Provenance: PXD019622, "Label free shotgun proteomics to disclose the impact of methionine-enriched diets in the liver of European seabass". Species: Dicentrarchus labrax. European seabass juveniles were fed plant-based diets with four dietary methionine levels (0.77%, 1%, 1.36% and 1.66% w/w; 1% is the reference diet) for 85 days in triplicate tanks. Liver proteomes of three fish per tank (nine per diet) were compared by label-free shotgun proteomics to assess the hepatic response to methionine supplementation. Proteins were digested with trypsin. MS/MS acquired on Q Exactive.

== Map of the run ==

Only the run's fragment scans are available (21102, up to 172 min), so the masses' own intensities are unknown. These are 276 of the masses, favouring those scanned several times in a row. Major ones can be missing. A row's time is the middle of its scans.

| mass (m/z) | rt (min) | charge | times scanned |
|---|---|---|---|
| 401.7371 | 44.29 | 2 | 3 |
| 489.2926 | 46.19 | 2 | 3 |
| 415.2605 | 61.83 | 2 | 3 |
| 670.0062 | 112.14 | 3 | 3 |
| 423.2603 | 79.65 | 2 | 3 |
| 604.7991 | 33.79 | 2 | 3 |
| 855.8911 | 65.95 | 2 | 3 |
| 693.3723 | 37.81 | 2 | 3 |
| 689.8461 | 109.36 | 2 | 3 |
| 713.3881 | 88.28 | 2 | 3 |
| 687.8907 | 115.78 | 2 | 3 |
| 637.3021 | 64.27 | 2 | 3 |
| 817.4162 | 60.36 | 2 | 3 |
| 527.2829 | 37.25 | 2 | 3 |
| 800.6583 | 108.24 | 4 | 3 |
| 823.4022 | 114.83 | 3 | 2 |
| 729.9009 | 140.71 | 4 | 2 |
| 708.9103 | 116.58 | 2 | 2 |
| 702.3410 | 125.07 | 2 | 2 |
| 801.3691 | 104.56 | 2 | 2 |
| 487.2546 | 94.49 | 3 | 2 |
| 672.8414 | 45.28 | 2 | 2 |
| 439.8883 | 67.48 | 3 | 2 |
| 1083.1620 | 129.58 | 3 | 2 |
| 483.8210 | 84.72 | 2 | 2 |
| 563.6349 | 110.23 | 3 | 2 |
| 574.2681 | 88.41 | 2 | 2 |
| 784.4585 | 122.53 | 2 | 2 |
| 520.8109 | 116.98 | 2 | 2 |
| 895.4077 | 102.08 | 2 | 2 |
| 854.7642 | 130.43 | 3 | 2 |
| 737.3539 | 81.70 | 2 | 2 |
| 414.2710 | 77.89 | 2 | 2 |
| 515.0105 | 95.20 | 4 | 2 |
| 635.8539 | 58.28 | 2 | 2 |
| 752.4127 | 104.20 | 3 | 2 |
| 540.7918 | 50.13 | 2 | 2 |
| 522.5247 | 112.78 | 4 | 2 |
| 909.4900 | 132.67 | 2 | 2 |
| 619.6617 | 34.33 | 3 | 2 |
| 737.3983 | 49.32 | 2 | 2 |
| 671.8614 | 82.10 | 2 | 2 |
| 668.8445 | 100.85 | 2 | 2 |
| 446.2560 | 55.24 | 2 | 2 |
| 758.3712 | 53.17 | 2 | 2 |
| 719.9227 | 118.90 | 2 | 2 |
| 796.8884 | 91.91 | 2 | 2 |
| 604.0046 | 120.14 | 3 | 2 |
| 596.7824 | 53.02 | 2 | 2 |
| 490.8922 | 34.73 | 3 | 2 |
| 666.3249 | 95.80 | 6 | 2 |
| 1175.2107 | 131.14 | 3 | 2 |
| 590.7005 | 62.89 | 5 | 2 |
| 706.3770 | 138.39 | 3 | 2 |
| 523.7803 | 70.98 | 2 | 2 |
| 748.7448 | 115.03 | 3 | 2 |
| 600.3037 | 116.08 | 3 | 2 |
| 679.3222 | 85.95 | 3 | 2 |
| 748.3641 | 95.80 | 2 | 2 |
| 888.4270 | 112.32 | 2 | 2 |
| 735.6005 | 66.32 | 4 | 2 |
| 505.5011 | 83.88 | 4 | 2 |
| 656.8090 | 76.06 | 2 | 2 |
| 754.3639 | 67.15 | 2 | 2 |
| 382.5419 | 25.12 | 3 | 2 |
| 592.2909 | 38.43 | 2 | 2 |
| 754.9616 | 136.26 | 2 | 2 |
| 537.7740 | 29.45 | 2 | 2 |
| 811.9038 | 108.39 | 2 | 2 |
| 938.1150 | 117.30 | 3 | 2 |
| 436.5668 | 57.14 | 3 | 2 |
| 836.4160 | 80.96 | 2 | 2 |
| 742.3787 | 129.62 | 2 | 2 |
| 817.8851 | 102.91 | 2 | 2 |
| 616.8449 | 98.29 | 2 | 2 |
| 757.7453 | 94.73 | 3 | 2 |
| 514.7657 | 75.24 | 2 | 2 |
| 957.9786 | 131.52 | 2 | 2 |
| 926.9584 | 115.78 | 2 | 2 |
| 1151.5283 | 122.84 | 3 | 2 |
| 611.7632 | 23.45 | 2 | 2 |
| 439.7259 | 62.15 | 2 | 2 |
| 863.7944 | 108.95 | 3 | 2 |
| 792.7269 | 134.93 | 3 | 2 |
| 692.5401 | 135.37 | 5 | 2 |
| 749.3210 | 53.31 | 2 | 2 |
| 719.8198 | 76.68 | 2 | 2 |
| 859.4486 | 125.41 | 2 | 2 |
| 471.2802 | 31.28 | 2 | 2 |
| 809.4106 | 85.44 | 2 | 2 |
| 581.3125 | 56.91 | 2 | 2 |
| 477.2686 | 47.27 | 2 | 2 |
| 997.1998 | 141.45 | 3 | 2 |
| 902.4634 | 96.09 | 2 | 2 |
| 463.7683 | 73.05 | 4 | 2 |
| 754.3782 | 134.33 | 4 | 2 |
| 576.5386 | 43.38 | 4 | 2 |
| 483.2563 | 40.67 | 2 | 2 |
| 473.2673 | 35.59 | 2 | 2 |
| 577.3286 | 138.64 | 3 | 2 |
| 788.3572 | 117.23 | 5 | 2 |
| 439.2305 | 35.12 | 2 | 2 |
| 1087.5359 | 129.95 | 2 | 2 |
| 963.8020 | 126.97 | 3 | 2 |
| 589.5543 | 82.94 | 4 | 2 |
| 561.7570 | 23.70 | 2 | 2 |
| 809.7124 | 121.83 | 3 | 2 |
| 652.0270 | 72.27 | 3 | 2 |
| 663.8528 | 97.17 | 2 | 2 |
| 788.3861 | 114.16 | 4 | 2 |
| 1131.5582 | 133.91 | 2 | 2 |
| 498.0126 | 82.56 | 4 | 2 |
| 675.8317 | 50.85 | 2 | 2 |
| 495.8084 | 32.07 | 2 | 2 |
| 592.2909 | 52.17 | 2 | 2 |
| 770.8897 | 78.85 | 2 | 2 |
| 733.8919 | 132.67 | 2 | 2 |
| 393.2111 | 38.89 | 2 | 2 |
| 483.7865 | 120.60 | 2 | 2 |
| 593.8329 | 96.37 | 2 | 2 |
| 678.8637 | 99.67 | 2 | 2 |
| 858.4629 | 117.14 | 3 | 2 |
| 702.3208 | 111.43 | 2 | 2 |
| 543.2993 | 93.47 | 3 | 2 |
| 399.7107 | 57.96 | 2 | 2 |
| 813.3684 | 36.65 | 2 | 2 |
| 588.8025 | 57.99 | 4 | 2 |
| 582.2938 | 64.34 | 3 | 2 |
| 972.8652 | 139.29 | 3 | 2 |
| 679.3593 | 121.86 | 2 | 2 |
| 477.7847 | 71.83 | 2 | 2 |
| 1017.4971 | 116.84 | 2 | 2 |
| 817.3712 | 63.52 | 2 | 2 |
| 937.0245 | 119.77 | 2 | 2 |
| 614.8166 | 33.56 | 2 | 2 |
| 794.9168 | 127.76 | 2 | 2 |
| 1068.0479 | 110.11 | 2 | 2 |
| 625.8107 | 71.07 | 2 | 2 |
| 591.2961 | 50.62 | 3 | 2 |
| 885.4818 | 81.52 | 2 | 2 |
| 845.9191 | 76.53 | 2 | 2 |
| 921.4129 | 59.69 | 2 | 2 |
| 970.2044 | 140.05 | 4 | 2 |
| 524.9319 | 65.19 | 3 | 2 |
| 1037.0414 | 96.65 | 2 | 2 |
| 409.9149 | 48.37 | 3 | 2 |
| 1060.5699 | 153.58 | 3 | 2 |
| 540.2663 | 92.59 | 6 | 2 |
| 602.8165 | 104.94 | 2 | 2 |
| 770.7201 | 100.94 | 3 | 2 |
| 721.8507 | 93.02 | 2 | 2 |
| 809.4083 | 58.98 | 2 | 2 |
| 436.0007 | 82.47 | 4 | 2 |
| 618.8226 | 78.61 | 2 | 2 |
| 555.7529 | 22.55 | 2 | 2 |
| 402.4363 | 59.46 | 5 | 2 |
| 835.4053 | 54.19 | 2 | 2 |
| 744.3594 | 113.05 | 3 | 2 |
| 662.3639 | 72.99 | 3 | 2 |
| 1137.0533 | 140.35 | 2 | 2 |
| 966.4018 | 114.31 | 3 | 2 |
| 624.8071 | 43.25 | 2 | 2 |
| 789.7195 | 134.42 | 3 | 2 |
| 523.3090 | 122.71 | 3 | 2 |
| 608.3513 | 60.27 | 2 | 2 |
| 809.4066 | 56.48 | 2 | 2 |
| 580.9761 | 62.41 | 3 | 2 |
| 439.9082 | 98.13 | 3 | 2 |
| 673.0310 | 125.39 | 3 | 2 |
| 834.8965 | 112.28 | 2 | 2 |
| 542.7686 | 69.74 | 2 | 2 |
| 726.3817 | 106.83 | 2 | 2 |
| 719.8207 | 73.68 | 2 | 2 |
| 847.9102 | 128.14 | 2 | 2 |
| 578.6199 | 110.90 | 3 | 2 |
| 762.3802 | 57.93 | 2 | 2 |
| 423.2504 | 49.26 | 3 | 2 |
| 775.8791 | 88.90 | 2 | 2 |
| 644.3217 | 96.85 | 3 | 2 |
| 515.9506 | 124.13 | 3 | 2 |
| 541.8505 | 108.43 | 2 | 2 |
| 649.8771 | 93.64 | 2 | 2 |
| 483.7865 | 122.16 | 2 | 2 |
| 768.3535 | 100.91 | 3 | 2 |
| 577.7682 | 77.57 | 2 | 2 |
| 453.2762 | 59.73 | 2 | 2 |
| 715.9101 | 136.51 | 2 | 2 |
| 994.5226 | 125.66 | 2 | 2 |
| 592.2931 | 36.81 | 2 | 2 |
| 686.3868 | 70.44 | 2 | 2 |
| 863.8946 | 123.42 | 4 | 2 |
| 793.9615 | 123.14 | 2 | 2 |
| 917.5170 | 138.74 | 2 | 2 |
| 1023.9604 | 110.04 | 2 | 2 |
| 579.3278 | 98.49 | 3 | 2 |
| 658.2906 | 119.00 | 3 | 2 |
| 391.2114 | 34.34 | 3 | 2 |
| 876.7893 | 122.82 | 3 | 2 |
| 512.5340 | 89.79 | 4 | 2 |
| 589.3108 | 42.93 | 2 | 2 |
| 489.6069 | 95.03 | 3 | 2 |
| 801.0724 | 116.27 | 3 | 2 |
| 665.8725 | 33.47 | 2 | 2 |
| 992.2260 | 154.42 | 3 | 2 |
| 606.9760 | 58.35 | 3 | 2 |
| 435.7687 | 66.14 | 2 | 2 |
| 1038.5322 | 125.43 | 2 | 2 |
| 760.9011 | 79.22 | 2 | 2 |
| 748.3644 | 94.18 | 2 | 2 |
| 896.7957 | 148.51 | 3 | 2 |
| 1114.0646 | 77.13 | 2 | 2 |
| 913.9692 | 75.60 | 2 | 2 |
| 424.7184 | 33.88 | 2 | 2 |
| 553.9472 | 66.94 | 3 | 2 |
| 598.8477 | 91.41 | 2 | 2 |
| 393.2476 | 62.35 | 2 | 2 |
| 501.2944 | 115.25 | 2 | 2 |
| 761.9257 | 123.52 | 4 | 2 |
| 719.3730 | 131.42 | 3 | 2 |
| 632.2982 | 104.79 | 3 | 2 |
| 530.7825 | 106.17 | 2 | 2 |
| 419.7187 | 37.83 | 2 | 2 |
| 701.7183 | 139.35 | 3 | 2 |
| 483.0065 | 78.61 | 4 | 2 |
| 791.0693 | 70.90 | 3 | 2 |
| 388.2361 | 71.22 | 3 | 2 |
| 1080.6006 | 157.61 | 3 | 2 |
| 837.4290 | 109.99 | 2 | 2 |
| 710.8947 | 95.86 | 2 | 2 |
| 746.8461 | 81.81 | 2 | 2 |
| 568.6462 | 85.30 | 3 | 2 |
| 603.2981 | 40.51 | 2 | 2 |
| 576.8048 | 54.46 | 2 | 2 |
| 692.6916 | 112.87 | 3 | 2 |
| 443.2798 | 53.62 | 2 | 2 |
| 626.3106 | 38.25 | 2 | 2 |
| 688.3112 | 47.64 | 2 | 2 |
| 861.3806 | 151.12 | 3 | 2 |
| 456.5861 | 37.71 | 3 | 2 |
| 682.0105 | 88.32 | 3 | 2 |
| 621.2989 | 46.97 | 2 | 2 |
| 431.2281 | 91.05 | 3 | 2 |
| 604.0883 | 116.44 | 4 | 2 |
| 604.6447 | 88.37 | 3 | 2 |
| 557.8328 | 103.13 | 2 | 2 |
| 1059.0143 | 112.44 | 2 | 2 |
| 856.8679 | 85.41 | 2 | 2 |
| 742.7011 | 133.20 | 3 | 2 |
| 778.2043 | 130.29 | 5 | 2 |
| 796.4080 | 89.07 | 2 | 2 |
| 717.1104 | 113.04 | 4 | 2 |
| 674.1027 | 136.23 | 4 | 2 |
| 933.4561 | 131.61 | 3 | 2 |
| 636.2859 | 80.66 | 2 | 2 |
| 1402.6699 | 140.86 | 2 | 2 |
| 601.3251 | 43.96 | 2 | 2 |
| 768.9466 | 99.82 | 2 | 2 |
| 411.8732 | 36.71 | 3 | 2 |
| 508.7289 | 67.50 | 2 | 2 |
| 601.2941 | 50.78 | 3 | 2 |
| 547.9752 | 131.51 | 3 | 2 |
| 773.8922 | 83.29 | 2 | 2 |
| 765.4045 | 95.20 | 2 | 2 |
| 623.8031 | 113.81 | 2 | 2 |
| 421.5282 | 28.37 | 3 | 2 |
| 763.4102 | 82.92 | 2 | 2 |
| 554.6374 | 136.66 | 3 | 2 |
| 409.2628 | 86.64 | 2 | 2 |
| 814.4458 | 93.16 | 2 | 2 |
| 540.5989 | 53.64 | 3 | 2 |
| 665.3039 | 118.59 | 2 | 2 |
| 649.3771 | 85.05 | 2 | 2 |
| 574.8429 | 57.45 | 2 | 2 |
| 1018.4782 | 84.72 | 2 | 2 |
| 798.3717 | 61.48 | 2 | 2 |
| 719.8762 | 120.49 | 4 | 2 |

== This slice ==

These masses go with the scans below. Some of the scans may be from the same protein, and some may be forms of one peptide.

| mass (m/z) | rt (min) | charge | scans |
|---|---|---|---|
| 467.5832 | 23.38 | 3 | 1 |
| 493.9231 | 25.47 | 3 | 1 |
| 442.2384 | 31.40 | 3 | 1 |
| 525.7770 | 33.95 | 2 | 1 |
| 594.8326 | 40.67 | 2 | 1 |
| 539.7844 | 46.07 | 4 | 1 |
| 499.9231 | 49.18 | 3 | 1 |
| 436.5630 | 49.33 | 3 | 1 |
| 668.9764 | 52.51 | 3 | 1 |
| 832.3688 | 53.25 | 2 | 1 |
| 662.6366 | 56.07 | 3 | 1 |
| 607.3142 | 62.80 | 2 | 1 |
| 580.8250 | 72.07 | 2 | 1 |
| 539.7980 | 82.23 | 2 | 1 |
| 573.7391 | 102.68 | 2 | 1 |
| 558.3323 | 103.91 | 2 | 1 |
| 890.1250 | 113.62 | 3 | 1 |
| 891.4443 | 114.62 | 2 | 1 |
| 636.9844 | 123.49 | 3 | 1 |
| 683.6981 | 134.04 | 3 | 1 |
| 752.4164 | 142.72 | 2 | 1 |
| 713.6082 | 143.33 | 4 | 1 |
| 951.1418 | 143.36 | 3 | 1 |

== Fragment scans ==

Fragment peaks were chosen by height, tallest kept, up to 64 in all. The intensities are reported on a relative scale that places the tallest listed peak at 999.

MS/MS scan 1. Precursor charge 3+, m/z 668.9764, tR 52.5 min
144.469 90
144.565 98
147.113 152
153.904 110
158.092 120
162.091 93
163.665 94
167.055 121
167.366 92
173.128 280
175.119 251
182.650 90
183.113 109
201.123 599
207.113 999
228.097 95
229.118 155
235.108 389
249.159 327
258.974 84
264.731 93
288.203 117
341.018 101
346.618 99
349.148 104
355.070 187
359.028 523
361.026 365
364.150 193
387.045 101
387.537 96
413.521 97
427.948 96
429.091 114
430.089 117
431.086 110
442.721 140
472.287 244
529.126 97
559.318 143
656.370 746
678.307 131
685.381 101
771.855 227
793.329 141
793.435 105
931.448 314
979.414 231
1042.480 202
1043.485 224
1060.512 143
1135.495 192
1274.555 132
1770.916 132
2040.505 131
Ion assignments:
158.092 → y1-17
175.119 → y1
207.113 → a2
235.108 → b2
364.150 → b3
472.287 → y4
559.318 → y5
656.370 → y6
771.855 → y14^2
793.435 → y7
Candidate: SFEVEETDSSTHPSPLSR
ID confidence: very likely
Protein: Septin-type G domain-containing protein (LOC127355982, A0A8C4DDS4)
Probably mixed in: TVGVWDSETGER/2 at m/z 668.31, with b2 201.123, y6 678.307, y7 793.329, y8 979.414, y10 1135.495

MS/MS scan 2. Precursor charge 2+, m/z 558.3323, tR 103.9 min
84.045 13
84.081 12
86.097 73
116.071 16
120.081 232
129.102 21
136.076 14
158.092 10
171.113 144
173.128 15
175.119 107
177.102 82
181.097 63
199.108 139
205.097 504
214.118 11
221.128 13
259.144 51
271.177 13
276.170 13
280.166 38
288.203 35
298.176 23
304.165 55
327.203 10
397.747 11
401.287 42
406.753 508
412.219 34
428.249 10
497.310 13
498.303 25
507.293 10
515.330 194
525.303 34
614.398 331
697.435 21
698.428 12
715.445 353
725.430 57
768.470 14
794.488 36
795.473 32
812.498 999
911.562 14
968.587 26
Ion assignments:
86.097 → L/I immonium
120.081 → F immonium
158.092 → y1-17
171.113 → PT-28 internal
175.119 → y1
177.102 → a2
181.097 → PT-18 internal
199.108 → PT internal
205.097 → b2
214.118 → VN internal
271.177 → y2-17
276.170 → a3
280.166 → VPT-18 internal
288.203 → y2
298.176 → VPT internal
304.165 → b3
327.203 → VNL internal
397.747 → y7-18^2
401.287 → y3
406.753 → y7^2
412.219 → PTVN internal
428.249 → TVNL internal
498.303 → y4-17
515.330 → y4
525.303 → PTVNL internal
614.398 → y5
697.435 → y6-18
715.445 → y6
794.488 → y7-18
795.473 → y7-17
812.498 → y7
911.562 → y8
968.587 → y9
Candidate: FGVPTVNLLR
ID confidence: near certain
Protein: glucuronosyltransferase (LOC127363941, A0A8P4GFE8)

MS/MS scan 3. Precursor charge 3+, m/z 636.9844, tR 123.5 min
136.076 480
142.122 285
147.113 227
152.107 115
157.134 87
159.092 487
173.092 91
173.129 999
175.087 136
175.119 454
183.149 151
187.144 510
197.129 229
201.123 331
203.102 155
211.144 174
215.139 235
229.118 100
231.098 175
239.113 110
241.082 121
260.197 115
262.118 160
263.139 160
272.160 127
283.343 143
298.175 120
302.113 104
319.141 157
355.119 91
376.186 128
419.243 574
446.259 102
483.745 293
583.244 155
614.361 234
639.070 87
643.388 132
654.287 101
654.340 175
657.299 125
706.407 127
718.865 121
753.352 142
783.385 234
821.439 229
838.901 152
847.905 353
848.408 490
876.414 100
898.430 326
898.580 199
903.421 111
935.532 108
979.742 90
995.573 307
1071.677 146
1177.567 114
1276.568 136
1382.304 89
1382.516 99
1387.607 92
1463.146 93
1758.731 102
Ion assignments:
175.119 → y1
187.144 → a2
197.129 → b2-18
215.139 → b2
419.243 → y3
483.745 → y7^2
654.340 → y10^2
718.865 → y11^2
783.385 → y12^2
838.901 → y13-18^2
847.905 → y13^2
848.408 → y13^2 13C
898.430 → y14^2
1177.567 → y9-17
Candidate: LTEEELLDREFDMLR
ID confidence: near certain
Protein: non-specific serine/threonine protein kinase (bmp2k, A0A8P4JXK1)

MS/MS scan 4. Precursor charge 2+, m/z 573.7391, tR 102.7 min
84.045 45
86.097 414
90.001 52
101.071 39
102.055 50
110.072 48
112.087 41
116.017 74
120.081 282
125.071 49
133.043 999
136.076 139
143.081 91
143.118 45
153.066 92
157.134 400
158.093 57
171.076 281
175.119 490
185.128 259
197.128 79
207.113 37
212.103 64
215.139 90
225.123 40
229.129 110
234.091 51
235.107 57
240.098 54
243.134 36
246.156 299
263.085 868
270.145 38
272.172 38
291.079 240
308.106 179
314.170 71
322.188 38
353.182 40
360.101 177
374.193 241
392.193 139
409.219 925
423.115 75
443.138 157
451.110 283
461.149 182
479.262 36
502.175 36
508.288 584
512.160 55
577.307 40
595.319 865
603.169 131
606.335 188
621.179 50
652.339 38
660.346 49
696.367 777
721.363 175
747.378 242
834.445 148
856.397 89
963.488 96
Ion assignments:
112.087 → R-17 immonium
116.017 → a1
120.081 → F immonium
133.043 → C(cam) immonium
136.076 → Y immonium
158.093 → y1-17
175.119 → y1
207.113 → YA-28 internal
229.129 → y2-17
235.107 → YA internal
246.156 → y2
263.085 → a2
291.079 → b2
308.106 → FC[+57.0215] internal
392.193 → y3-17
409.219 → y3
423.115 → a3
451.110 → b3
508.288 → y4
577.307 → y5-18
595.319 → y5
621.179 → b5-18
696.367 → y6
856.397 → y7
Candidate: C[+39.9949]FC[+57.0215]TSVYAR
ID confidence: likely
Protein: Uricase (uox, A0A8C4IAE6), if the peptide is right

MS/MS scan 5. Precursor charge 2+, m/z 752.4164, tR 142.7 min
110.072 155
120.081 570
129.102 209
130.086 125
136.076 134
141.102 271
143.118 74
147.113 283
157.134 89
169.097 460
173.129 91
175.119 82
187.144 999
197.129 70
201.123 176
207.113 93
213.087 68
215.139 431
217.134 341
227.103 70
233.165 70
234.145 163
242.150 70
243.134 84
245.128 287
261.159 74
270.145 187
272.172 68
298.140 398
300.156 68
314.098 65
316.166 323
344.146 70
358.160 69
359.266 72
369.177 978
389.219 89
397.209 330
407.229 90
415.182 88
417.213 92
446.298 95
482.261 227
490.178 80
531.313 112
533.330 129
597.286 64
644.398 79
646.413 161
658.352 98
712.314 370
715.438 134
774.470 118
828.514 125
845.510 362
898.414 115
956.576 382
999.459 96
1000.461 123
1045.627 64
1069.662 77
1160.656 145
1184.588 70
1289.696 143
Ion assignments:
129.102 → y1-18
130.086 → y1-17
147.113 → y1
187.144 → a2
197.129 → b2-18
215.139 → b2
358.160 → LED internal
359.266 → y3
446.298 → y4
533.330 → y5
646.413 → y6
774.470 → y7
845.510 → y8
1045.627 → y10
1160.656 → y11
1289.696 → y12
Candidate: TLEDSLAQLSSLVK
ID confidence: near certain
Protein: EMI domain-containing protein (A0A8P4KAN7)
Probably mixed in: LSSFIGAIAIGDLVK/2 at m/z 752.44, with b2 201.123, y5 531.313, y6 644.398, y7 715.438, y8 828.514, y10 956.576, y11 1069.662

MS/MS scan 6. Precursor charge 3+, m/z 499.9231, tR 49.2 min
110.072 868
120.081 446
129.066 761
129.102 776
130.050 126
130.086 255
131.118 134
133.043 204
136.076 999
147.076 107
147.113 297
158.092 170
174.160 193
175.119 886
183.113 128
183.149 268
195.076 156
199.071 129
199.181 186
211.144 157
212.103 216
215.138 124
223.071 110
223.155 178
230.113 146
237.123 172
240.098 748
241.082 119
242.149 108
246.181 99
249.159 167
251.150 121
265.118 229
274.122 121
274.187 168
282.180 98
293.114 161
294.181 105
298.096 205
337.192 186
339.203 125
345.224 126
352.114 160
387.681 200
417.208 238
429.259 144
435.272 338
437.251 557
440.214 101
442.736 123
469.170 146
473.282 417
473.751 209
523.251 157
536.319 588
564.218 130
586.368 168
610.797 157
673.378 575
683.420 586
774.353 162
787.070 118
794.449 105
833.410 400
Ion assignments: no ion series assigned
Candidate: no reliable match

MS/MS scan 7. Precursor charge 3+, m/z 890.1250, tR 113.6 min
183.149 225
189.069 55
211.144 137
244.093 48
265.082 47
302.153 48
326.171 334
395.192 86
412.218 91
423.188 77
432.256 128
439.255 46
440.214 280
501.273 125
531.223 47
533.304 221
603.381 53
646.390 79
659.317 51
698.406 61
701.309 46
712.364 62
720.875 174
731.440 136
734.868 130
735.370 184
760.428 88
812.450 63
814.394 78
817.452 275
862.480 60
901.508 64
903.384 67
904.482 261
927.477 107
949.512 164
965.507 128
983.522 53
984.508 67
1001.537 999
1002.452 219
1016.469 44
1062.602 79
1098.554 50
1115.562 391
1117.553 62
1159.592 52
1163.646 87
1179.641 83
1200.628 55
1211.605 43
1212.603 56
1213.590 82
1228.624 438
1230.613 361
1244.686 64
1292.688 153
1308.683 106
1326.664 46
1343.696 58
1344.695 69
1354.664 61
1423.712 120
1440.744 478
Ion assignments:
183.149 → LP-28 internal
189.069 → b2
211.144 → LP internal
302.153 → b3
326.171 → PLD internal
432.256 → y4
439.255 → LPLD internal
440.214 → PLDN internal
501.273 → y10^2
531.223 → b5
533.304 → y5
646.390 → y6
659.317 → b6
712.364 → y14-17^2
720.875 → y14^2
760.428 → y7
817.452 → y8
903.384 → b8
904.482 → y9
983.522 → y10-18
984.508 → y10-17
1001.537 → y10
1002.452 → b9
1098.554 → y11-17
1200.628 → a11
1211.605 → b11-17
1212.603 → y12-18
1213.590 → y12-17
1228.624 → b11
1230.613 → y12
1326.664 → y13-17
1343.696 → y13
1344.695 → y13 13C
1423.712 → y14-17
1440.744 → y14
Candidate: MGLNN[+0.9840]KDEVLLPLDNPSGNITGTVR
ID confidence: toss-up
Also possible: MGLN[+0.9840]NKDEVLLPLDNPSGNITGTVR - toss-up
The fragments leave the site open.
Protein: Uricase (uox, A0A8C4IAE6)

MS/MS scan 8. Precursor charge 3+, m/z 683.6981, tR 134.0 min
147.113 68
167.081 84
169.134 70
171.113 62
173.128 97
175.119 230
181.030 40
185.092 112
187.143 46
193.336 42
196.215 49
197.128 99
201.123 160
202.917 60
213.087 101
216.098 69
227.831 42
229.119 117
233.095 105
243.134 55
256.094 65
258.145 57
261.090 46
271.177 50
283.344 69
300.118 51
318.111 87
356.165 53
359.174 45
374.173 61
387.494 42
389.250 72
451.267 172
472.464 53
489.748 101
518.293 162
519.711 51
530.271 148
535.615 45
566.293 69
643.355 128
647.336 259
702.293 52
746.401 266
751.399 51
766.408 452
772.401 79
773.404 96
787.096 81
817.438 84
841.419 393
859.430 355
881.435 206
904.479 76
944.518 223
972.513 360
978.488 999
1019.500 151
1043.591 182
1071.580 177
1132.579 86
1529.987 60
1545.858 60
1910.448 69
Ion assignments:
169.134 → VP-28 internal
173.128 → SL-28 internal
175.119 → y1
185.092 → PD-28 internal
197.128 → VP internal
201.123 → SL internal
213.087 → PD internal
229.119 → LD internal
243.134 → EL internal
271.177 → y2-17
300.118 → PDS internal
374.173 → FPE internal
451.267 → y3
489.748 → y8^2
530.271 → b4
566.293 → y4
643.355 → b5
751.399 → y13-18^2
766.408 → y6
772.401 → b6
841.419 → b7-18
859.430 → b7
881.435 → y7
944.518 → a8
972.513 → b8
978.488 → y8
1043.591 → a9
1071.580 → b9
Candidate: RFPELESLVPDSLDYIR
ID confidence: very likely
Protein: U4/U6 small nuclear ribonucleoprotein Prp31 (prpf31, A0A8C4DQB3)

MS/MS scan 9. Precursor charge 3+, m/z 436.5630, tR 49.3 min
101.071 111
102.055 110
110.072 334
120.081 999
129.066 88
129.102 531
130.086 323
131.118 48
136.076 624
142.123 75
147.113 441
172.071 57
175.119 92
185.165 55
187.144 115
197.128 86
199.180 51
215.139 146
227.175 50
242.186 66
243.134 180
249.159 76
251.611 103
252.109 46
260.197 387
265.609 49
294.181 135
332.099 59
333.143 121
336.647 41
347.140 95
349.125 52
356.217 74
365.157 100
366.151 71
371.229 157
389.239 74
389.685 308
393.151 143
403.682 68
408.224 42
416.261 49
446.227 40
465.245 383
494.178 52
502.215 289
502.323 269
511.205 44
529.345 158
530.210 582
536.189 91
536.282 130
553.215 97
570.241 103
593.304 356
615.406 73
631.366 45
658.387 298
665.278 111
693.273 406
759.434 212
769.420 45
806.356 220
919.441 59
Ion assignments:
101.071 → Q immonium
102.055 → E immonium
110.072 → H immonium
129.102 → y1-18
130.086 → y1-17
136.076 → Y immonium
147.113 → y1
242.186 → y2-18
260.197 → y2
265.609 → b5^2
347.140 → b6^2
356.217 → IIE internal
365.157 → a4
371.229 → y3-18
389.239 → y3
393.151 → b4
403.682 → b7^2
502.215 → a5
502.323 → y4
530.210 → b5
615.406 → y5
665.278 → a6
693.273 → b6
806.356 → b7
919.441 → b8
Candidate: [-17.0265]-QGSHHYIIELK
ID confidence: near certain
Protein: Uricase (uox, A0A8C4IAE6)
Probably mixed in: NNHFGFGAGNFK/3 at m/z 437.21, with y2 294.181, b3 366.151, y3 408.224, y4 465.245, y5 536.282, b5 570.241, y6 593.304

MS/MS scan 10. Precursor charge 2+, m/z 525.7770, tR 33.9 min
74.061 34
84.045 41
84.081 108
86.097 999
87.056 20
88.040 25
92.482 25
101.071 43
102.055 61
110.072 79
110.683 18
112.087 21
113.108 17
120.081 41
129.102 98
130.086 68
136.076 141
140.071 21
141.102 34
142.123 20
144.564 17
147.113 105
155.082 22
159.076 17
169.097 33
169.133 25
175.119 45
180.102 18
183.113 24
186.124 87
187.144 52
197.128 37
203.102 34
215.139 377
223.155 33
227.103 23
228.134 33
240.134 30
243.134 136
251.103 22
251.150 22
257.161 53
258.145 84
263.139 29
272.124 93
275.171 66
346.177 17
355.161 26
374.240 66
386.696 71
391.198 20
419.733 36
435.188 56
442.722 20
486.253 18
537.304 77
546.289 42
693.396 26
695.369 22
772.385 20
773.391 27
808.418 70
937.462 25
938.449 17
Ion assignments:
84.045 → E-18 immonium
84.081 → K-17 immonium
86.097 → L/I immonium
88.040 → D immonium
101.071 → Q immonium
102.055 → E immonium
129.102 → y1-18
130.086 → y1-17
136.076 → Y immonium
147.113 → y1
215.139 → a2
228.134 → VQ internal
243.134 → b2
257.161 → y2-18
258.145 → y2-17
263.139 → VY internal
272.124 → DGV internal
275.171 → y2
374.240 → y3
391.198 → YVQ internal
435.188 → DGVY internal
537.304 → y4
693.396 → y6
808.418 → y7
937.462 → y8
Candidate: LEDGVYVQK
ID confidence: near certain
Protein: High-affinity choline transporter 1 (A0A8C4FDN7)

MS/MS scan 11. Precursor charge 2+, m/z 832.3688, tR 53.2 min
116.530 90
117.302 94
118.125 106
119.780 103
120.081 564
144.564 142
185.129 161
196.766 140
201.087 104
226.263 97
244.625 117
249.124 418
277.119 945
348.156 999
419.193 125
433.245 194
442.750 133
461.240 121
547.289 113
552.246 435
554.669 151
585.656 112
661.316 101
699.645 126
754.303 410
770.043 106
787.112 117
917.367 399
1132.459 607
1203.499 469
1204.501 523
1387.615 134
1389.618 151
Ion assignments:
120.081 → F immonium
185.129 → AL internal
201.087 → EA internal
249.124 → a2
277.119 → b2
348.156 → b3
433.245 → a4
461.240 → b4
552.246 → y5
754.303 → y7
917.367 → y8
1132.459 → y10
1203.499 → y11
1204.501 → y11 13C
1387.615 → y13
Candidate: FEALASQYSDC[+57.0215]SSAK
ID confidence: near certain
Protein: Peptidyl-prolyl cis-trans isomerase (pin1, A0A8C4HFF3)

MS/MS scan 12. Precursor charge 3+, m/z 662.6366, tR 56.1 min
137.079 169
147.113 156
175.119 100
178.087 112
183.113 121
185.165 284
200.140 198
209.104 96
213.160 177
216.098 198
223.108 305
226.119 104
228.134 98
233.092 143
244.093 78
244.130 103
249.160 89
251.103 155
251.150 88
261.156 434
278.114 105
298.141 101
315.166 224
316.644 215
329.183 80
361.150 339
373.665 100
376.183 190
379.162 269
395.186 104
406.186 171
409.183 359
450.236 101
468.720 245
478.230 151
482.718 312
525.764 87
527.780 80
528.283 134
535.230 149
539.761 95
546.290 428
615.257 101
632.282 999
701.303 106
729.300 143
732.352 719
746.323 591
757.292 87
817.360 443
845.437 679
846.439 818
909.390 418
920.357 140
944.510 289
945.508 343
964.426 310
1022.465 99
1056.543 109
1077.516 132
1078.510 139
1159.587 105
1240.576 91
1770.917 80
Ion assignments:
175.119 → y1
244.130 → a3
298.141 → PEA internal
316.644 → y5^2
373.665 → b7^2
406.186 → y3
409.183 → b8^2
482.718 → b9^2
535.230 → y4
615.257 → y5-17
632.282 → y5
729.300 → b7-17
746.323 → b7
817.360 → b8
909.390 → y7
964.426 → b9
1022.465 → y8
1077.516 → b10
1078.510 → b10 13C
1240.576 → b11
Candidate: N[+0.9840]GVEHAHAFIYNPEAC[+57.0215]R
ID confidence: very likely
Protein: Uricase (uox, A0A8C4IAE6)

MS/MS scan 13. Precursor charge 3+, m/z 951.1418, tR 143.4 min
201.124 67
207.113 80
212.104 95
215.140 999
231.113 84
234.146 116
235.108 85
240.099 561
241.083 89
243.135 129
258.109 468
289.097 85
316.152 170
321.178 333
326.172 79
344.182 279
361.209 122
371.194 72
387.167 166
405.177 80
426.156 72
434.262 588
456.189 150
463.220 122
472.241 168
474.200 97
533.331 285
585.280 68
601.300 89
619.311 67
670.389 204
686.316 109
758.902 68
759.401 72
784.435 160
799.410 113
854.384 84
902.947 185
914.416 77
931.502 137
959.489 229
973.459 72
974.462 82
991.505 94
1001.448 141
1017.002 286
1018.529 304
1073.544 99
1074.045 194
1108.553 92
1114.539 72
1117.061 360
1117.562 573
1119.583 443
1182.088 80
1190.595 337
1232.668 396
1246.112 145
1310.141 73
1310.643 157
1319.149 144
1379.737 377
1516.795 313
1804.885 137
Ion assignments:
201.124 → SL internal
207.113 → FS-28 internal
215.140 → b2
234.146 → y2
235.108 → FS internal
240.099 → EQ-18 internal
243.135 → IE internal
258.109 → EQ internal
289.097 → C[+57.0215]Q internal
316.152 → SLD internal
321.178 → y3
326.172 → b3-18
344.182 → b3
371.194 → IEQ internal
387.167 → EQF-18 internal
405.177 → EQF internal
426.156 → C[+57.0215]QH internal
434.262 → y4
463.220 → FSLD internal
472.241 → b4
533.331 → y5
601.300 → b5-18
619.311 → b5
670.389 → y6
758.902 → y13^2
759.401 → y13^2 13C
784.435 → y7
902.947 → y15^2
931.502 → y8
959.489 → y16^2
1017.002 → y17^2
1018.529 → y9
1073.544 → y18^2
1074.045 → y18^2 13C
1108.553 → y19-17^2
1117.061 → y19^2
1117.562 → y19^2 13C
1119.583 → y10
1182.088 → y20-17^2
1190.595 → y20^2
1232.668 → y11
1246.112 → y21-17^2
1310.141 → y22-18^2
1310.643 → y22-17^2
1319.149 → y22^2
1379.737 → y12
1516.795 → y13
1804.885 → y15
Candidate: TIEQFSLDIC[+57.0215]QHFLTSFNHVLSSK
ID confidence: near certain
Protein: Uricase (uox, A0A8C4IAE6)

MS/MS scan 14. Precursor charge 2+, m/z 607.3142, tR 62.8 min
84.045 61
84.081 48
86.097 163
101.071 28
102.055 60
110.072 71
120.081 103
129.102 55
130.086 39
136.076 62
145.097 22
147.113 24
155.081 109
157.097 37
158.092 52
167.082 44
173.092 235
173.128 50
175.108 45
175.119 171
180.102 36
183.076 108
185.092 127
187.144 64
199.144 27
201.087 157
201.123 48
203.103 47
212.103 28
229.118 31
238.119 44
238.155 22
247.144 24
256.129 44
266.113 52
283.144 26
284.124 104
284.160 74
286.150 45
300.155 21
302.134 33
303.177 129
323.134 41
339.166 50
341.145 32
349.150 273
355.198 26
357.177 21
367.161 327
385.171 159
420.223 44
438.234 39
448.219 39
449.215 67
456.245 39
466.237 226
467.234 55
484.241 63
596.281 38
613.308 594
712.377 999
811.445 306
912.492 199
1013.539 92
Ion assignments:
84.045 → E-18 immonium
102.055 → a1
120.081 → F immonium
136.076 → Y immonium
158.092 → y1-17
173.092 → a2
173.128 → TV-28 internal
175.108 → TT-28 internal
175.119 → y1
183.076 → b2-18
185.092 → TT-18 internal
199.144 → VV internal
201.087 → b2
201.123 → TV internal
203.103 → TT internal
247.144 → VF internal
284.124 → b3-18
286.150 → y3-17
302.134 → b3
303.177 → y3
385.171 → b4-18
449.215 → y4-17
466.237 → y4
484.241 → b5-18
596.281 → y5-17
613.308 → y5
712.377 → y6
811.445 → y7
912.492 → y8
1013.539 → y9
Candidate: EATTVVFYGAR
ID confidence: near certain
Protein: Amine oxidase (aoc2, A0A8C4DNA7)

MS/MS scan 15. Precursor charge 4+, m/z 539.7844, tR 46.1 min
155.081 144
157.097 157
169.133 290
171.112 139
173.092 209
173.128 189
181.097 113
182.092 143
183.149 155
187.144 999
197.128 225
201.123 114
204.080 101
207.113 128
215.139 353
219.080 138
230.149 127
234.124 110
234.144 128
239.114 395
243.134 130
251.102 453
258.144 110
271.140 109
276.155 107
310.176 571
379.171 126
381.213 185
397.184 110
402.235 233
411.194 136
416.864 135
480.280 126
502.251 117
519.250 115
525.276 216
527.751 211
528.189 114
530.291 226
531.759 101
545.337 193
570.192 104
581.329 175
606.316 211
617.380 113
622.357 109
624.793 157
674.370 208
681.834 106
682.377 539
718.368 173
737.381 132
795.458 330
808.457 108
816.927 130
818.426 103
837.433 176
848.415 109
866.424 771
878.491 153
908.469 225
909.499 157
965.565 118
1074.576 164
Ion assignments:
239.114 → b2
310.176 → y2
379.171 → b4-18
381.213 → y3
397.184 → b4
416.864 → b12^3
480.280 → y4
525.276 → b5
527.751 → b10^2
581.329 → y5
624.793 → b12^2
682.377 → y6
718.368 → y13^2
795.458 → y7
965.565 → y9
Candidate: HTGTKPVMSDHGLLTTVAYK
ID confidence: near certain
Protein: glycerol kinase (LOC127366199, A0A8C4HTV9)

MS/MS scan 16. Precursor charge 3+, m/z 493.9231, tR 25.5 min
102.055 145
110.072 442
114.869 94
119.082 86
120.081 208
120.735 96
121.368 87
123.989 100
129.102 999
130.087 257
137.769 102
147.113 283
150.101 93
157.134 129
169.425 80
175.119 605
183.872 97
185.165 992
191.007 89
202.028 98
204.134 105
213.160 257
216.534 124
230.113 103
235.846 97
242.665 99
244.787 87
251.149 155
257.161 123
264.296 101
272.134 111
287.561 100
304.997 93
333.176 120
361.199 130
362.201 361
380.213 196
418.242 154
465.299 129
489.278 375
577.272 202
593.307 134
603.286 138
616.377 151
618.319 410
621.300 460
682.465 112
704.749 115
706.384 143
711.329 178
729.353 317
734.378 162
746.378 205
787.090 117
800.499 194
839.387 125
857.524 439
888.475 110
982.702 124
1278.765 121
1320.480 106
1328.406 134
Ion assignments:
102.055 → E immonium
120.081 → F immonium
175.119 → y1
272.134 → b2
418.242 → y3
489.278 → y4
593.307 → a5
603.286 → b5-18
618.319 → y5
621.300 → b5
706.384 → a6
729.353 → y6-17
734.378 → b6
746.378 → y6
Candidate: DRFTTLQEAKDR
ID confidence: near certain
Protein: Uricase (uox, A0A8C4IAE6)

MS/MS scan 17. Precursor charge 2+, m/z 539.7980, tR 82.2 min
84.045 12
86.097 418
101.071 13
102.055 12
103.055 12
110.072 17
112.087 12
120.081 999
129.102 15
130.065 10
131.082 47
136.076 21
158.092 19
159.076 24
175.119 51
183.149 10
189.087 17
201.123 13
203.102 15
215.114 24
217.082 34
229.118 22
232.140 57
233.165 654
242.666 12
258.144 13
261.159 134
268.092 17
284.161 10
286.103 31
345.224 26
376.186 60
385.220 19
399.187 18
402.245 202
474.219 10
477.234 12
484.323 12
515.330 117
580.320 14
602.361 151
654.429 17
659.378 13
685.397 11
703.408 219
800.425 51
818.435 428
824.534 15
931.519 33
Ion assignments:
86.097 → L/I immonium
112.087 → R-17 immonium
120.081 → F immonium
158.092 → y1-17
175.119 → y1
189.087 → TS internal
201.123 → SI internal
215.114 → y2-17
217.082 → DT internal
229.118 → LD internal
232.140 → y2
233.165 → a2
258.144 → SIG internal
261.159 → b2
345.224 → y3
376.186 → b3
385.220 → y4-17
402.245 → y4
477.234 → b4
515.330 → y5
602.361 → y6
685.397 → y7-18
703.408 → y7
800.425 → y8-18
818.435 → y8
931.519 → y9
Candidate: FLDTSIGIGR
ID confidence: near certain
Protein: Amine oxidase (aoc2, A0A8C4DNA7)

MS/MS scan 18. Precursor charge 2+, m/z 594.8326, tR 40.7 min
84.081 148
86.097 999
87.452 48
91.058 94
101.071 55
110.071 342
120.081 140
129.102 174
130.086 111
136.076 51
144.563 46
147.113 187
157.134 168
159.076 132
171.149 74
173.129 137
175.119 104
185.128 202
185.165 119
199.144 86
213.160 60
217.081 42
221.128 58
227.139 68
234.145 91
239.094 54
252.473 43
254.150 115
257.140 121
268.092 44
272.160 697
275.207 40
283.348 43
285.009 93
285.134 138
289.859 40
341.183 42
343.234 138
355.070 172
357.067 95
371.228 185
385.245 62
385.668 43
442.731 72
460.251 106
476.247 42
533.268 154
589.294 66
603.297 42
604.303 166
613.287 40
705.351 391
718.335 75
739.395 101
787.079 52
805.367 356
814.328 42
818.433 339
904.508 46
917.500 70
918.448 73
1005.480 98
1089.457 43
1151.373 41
Ion assignments:
84.081 → K-17 immonium
86.097 → L/I immonium
129.102 → y1-18
130.086 → y1-17
147.113 → y1
159.076 → b2
185.165 → LV-28 internal
213.160 → LV internal
234.145 → y2
254.150 → b3-18
272.160 → b3
343.234 → a4
371.228 → b4
476.247 → y6
533.268 → y7
604.303 → y8
705.351 → y9
818.433 → y10
917.500 → y11
Candidate: TGLVITAGGGGASK
ID confidence: near certain
Protein: Prolactin regulatory element binding (preb, A0A8C4NTS5)
Probably mixed in: LASISEEGVER/2 at m/z 595.31, with y1 175.119, b2 185.128, b4 385.245, y4 460.251, y5 589.294, y6 718.335, y7 805.367, y8 918.448, y9 1005.480

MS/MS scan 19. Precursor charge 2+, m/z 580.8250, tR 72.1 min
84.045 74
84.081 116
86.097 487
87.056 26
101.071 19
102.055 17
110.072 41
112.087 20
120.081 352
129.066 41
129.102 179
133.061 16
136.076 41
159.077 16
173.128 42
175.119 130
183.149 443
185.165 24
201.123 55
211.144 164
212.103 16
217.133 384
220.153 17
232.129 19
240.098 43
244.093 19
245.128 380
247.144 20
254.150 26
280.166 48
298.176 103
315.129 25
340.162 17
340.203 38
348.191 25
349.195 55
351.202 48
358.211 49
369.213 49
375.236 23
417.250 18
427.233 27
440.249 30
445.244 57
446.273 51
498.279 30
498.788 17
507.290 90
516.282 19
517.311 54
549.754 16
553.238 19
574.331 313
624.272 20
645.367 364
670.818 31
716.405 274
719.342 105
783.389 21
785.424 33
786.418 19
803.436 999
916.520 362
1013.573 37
Ion assignments:
86.097 → L/I immonium
87.056 → N immonium
112.087 → R-17 immonium
175.119 → y1
217.133 → a2
245.128 → b2
445.244 → y4
498.279 → b5-18
516.282 → b5
645.367 → y6
716.405 → b7
916.520 → y9
Candidate: MLSALLSGVNR
ID confidence: toss-up
Protein: CCAAT/enhancer-binding protein zeta (cebpz, A0A8C4FAS4), if the peptide is right

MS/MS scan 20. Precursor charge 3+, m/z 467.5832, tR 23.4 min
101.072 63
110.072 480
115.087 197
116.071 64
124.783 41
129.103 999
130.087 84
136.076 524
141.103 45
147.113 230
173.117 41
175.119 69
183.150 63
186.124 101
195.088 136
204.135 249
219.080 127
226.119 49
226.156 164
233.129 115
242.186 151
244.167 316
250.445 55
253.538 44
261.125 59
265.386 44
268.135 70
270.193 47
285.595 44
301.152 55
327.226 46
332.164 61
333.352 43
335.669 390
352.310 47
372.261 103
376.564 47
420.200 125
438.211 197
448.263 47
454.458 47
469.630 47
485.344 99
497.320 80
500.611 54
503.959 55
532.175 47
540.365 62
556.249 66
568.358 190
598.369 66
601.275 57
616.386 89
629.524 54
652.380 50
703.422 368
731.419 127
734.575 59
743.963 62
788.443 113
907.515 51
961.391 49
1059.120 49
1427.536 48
Ion assignments:
110.072 → H immonium
129.103 → y1-18
130.087 → y1-17
136.076 → Y immonium
147.113 → y1
195.088 → b2
226.156 → y2-18
244.167 → y2
268.135 → b5^2
301.152 → GKD internal
332.164 → SML internal
372.261 → y3
420.200 → b4-18
438.211 → b4
485.344 → y4
616.386 → y5
703.422 → y6
Candidate: HGKDPYSMLKPK
ID confidence: near certain
Protein: Cytochrome c oxidase subunit 5B, mitochondrial (LOC127376010, A0A8P4GI33)

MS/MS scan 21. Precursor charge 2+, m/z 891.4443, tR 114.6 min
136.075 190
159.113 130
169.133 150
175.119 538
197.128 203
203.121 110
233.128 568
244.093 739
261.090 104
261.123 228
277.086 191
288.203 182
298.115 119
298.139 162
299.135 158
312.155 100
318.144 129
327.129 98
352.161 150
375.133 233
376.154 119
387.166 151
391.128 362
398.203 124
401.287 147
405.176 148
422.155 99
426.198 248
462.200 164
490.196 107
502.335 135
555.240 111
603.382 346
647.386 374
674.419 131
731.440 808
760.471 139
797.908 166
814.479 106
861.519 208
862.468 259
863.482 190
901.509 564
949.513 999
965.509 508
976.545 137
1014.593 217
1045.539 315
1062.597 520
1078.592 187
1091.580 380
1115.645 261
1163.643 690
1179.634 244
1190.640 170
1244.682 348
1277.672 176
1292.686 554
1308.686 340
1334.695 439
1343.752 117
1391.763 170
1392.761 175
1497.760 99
Ion assignments: no ion series assigned
Candidate: unassigned

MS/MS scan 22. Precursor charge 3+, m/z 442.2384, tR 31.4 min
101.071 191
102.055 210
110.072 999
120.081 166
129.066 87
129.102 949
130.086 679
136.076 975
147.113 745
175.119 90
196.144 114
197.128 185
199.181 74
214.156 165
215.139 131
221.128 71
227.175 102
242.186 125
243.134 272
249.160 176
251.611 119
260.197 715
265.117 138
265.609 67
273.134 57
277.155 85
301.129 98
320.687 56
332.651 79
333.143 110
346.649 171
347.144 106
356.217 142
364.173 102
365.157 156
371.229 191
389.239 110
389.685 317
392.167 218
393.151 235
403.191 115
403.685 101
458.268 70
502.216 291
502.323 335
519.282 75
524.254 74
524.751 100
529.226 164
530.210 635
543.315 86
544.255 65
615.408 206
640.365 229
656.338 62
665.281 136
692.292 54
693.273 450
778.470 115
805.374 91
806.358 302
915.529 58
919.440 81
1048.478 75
Relative to scan 9, the neutral mass is about 17.03 Da heavier. Shared peaks include scan 9's y1, y2, y3, y4 and y5.
Ion assignments:
101.071 → a1
102.055 → E immonium
110.072 → H immonium
129.102 → y1-18
130.086 → y1-17
136.076 → Y immonium
147.113 → y1
199.181 → II-28 internal
215.139 → IE-28 internal
227.175 → II internal
242.186 → y2-18
243.134 → IE internal
249.160 → YI-28 internal
260.197 → y2
265.117 → b5-18^2
265.609 → b5-17^2
273.134 → HY-28 internal
277.155 → YI internal
301.129 → HY internal
346.649 → b6-18^2
347.144 → b6-17^2
356.217 → IIE internal
371.229 → y3-18
389.239 → y3
392.167 → b4-18
393.151 → b4-17
403.191 → b7-18^2
403.685 → b7-17^2
458.268 → y7^2
502.323 → y4
519.282 → YIIE internal
524.254 → b9-18^2
524.751 → b9-17^2
529.226 → b5-18
530.210 → b5-17
615.408 → y5
692.292 → b6-18
693.273 → b6-17
778.470 → y6
805.374 → b7-18
806.358 → b7-17
915.529 → y7
919.440 → b8-17
1048.478 → b9-17
Candidate: QGSHHYIIELK
ID confidence: near certain
Protein: Uricase (uox, A0A8C4IAE6)

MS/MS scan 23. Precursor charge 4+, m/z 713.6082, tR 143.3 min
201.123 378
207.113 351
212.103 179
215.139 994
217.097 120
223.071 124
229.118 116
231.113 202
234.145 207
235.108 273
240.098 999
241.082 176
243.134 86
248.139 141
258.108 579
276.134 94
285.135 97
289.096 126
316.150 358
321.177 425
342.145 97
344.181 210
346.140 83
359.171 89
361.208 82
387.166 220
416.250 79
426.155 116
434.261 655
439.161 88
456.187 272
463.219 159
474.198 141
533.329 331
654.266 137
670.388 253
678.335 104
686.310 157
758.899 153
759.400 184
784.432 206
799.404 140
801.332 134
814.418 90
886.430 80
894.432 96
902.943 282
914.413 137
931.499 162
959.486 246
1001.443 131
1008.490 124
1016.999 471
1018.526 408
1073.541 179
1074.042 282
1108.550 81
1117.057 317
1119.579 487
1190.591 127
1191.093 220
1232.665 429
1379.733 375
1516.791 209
Same neutral mass as scan 13, at another charge and at about the same time. Recurring here: that scan's y13, y13^2, y15^2, y16^2, y17^2, y18^2, y19^2 and y20^2.
Ion assignments:
201.123 → SL internal
207.113 → FS-28 internal
215.139 → b2
217.097 → FS-18 internal
229.118 → LD internal
234.145 → y2
235.108 → FS internal
240.098 → EQ-18 internal
243.134 → IE internal
248.139 → QF-28 internal
258.108 → EQ internal
276.134 → QF internal
285.135 → HF internal
289.096 → C[+57.0215]Q internal
316.150 → SLD internal
321.177 → y3
344.181 → b3
416.250 → y4-18
426.155 → C[+57.0215]QH internal
434.261 → y4
463.219 → FSLD internal
533.329 → y5
670.388 → y6
678.335 → y17^3
758.899 → y13^2
759.400 → y13^2 13C
784.432 → y7
814.418 → y14-17^2
894.432 → y15-17^2
902.943 → y15^2
931.499 → y8
959.486 → y16^2
1008.490 → y17-17^2
1016.999 → y17^2
1018.526 → y9
1073.541 → y18^2
1074.042 → y18^2 13C
1108.550 → y19-17^2
1117.057 → y19^2
1119.579 → y10
1190.591 → y20^2
1191.093 → y20^2 13C
1232.665 → y11
1379.733 → y12
1516.791 → y13
Candidate: TIEQFSLDIC[+57.0215]QHFLTSFNHVLSSK
ID confidence: near certain
Protein: Uricase (uox, A0A8C4IAE6)

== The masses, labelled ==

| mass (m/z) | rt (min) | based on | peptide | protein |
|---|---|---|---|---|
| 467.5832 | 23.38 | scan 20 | HGKDPYSMLKPK | Cytochrome c oxidase subunit 5B, mitochondrial (A0A8P4GI33) |
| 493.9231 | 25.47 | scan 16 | DRFTTLQEAKDR | uox |
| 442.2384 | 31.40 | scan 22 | QGSHHYIIELK | uox |
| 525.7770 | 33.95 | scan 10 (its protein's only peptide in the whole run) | LEDGVYVQK | High-affinity choline transporter 1 (A0A8C4FDN7) (rests on one peptide) |
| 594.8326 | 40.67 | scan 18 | TGLVITAGGGGASK | preb |
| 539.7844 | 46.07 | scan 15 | HTGTKPVMSDHGLLTTVAYK | glycerol kinase (A0A8C4HTV9) |
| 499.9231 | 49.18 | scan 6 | no label | - |
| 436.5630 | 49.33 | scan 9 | [-17.0265]-QGSHHYIIELK | uox |
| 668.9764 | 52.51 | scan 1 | SFEVEETDSSTHPSPLSR | Septin-type G domain-containing protein (A0A8C4DDS4) |
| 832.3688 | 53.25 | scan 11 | FEALASQYSDC[+57.0215]SSAK | pin1 |
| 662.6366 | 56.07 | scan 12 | N[+0.9840]GVEHAHAFIYNPEAC[+57.0215]R | uox |
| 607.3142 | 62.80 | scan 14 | EATTVVFYGAR | aoc2 |
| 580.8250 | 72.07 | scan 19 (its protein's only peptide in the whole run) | MLSALLSGVNR (uncertain) | cebpz, if the peptide is right (rests on one peptide) |
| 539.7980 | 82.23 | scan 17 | FLDTSIGIGR | aoc2 |
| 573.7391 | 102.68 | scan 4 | C[+39.9949]FC[+57.0215]TSVYAR (uncertain) | uox, if the peptide is right |
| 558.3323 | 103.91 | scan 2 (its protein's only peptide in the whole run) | FGVPTVNLLR | glucuronosyltransferase (A0A8P4GFE8) (rests on one peptide) |
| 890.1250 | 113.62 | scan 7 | MGLNN[+0.9840]KDEVLLPLDNPSGNITGTVR (site uncertain) | uox |
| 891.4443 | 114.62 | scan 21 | no label | - |
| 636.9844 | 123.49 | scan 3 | LTEEELLDREFDMLR | bmp2k |
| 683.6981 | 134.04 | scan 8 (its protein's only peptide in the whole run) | RFPELESLVPDSLDYIR | prpf31 (rests on one peptide) |
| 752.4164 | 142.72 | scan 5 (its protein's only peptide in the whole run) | TLEDSLAQLSSLVK | EMI domain-containing protein (A0A8P4KAN7) (rests on one peptide) |
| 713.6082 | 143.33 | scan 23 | TIEQFSLDIC[+57.0215]QHFLTSFNHVLSSK | uox |
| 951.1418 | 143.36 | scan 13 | TIEQFSLDIC[+57.0215]QHFLTSFNHVLSSK | uox |

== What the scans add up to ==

- Scans 7, 9, 12, 13, 16, 22 and 23: 5 peptides of Uricase (uox, A0A8C4IAE6). These scans cover residues 29-39, 81-104, 118-134, 171-182 and 268-292 of its 299 residues. Scan 4 may belong here too.
- Scans 14 and 17: 2 peptides of Amine oxidase (aoc2, A0A8C4DNA7). These scans cover residues 117-127 and 371-380 of its 754 residues.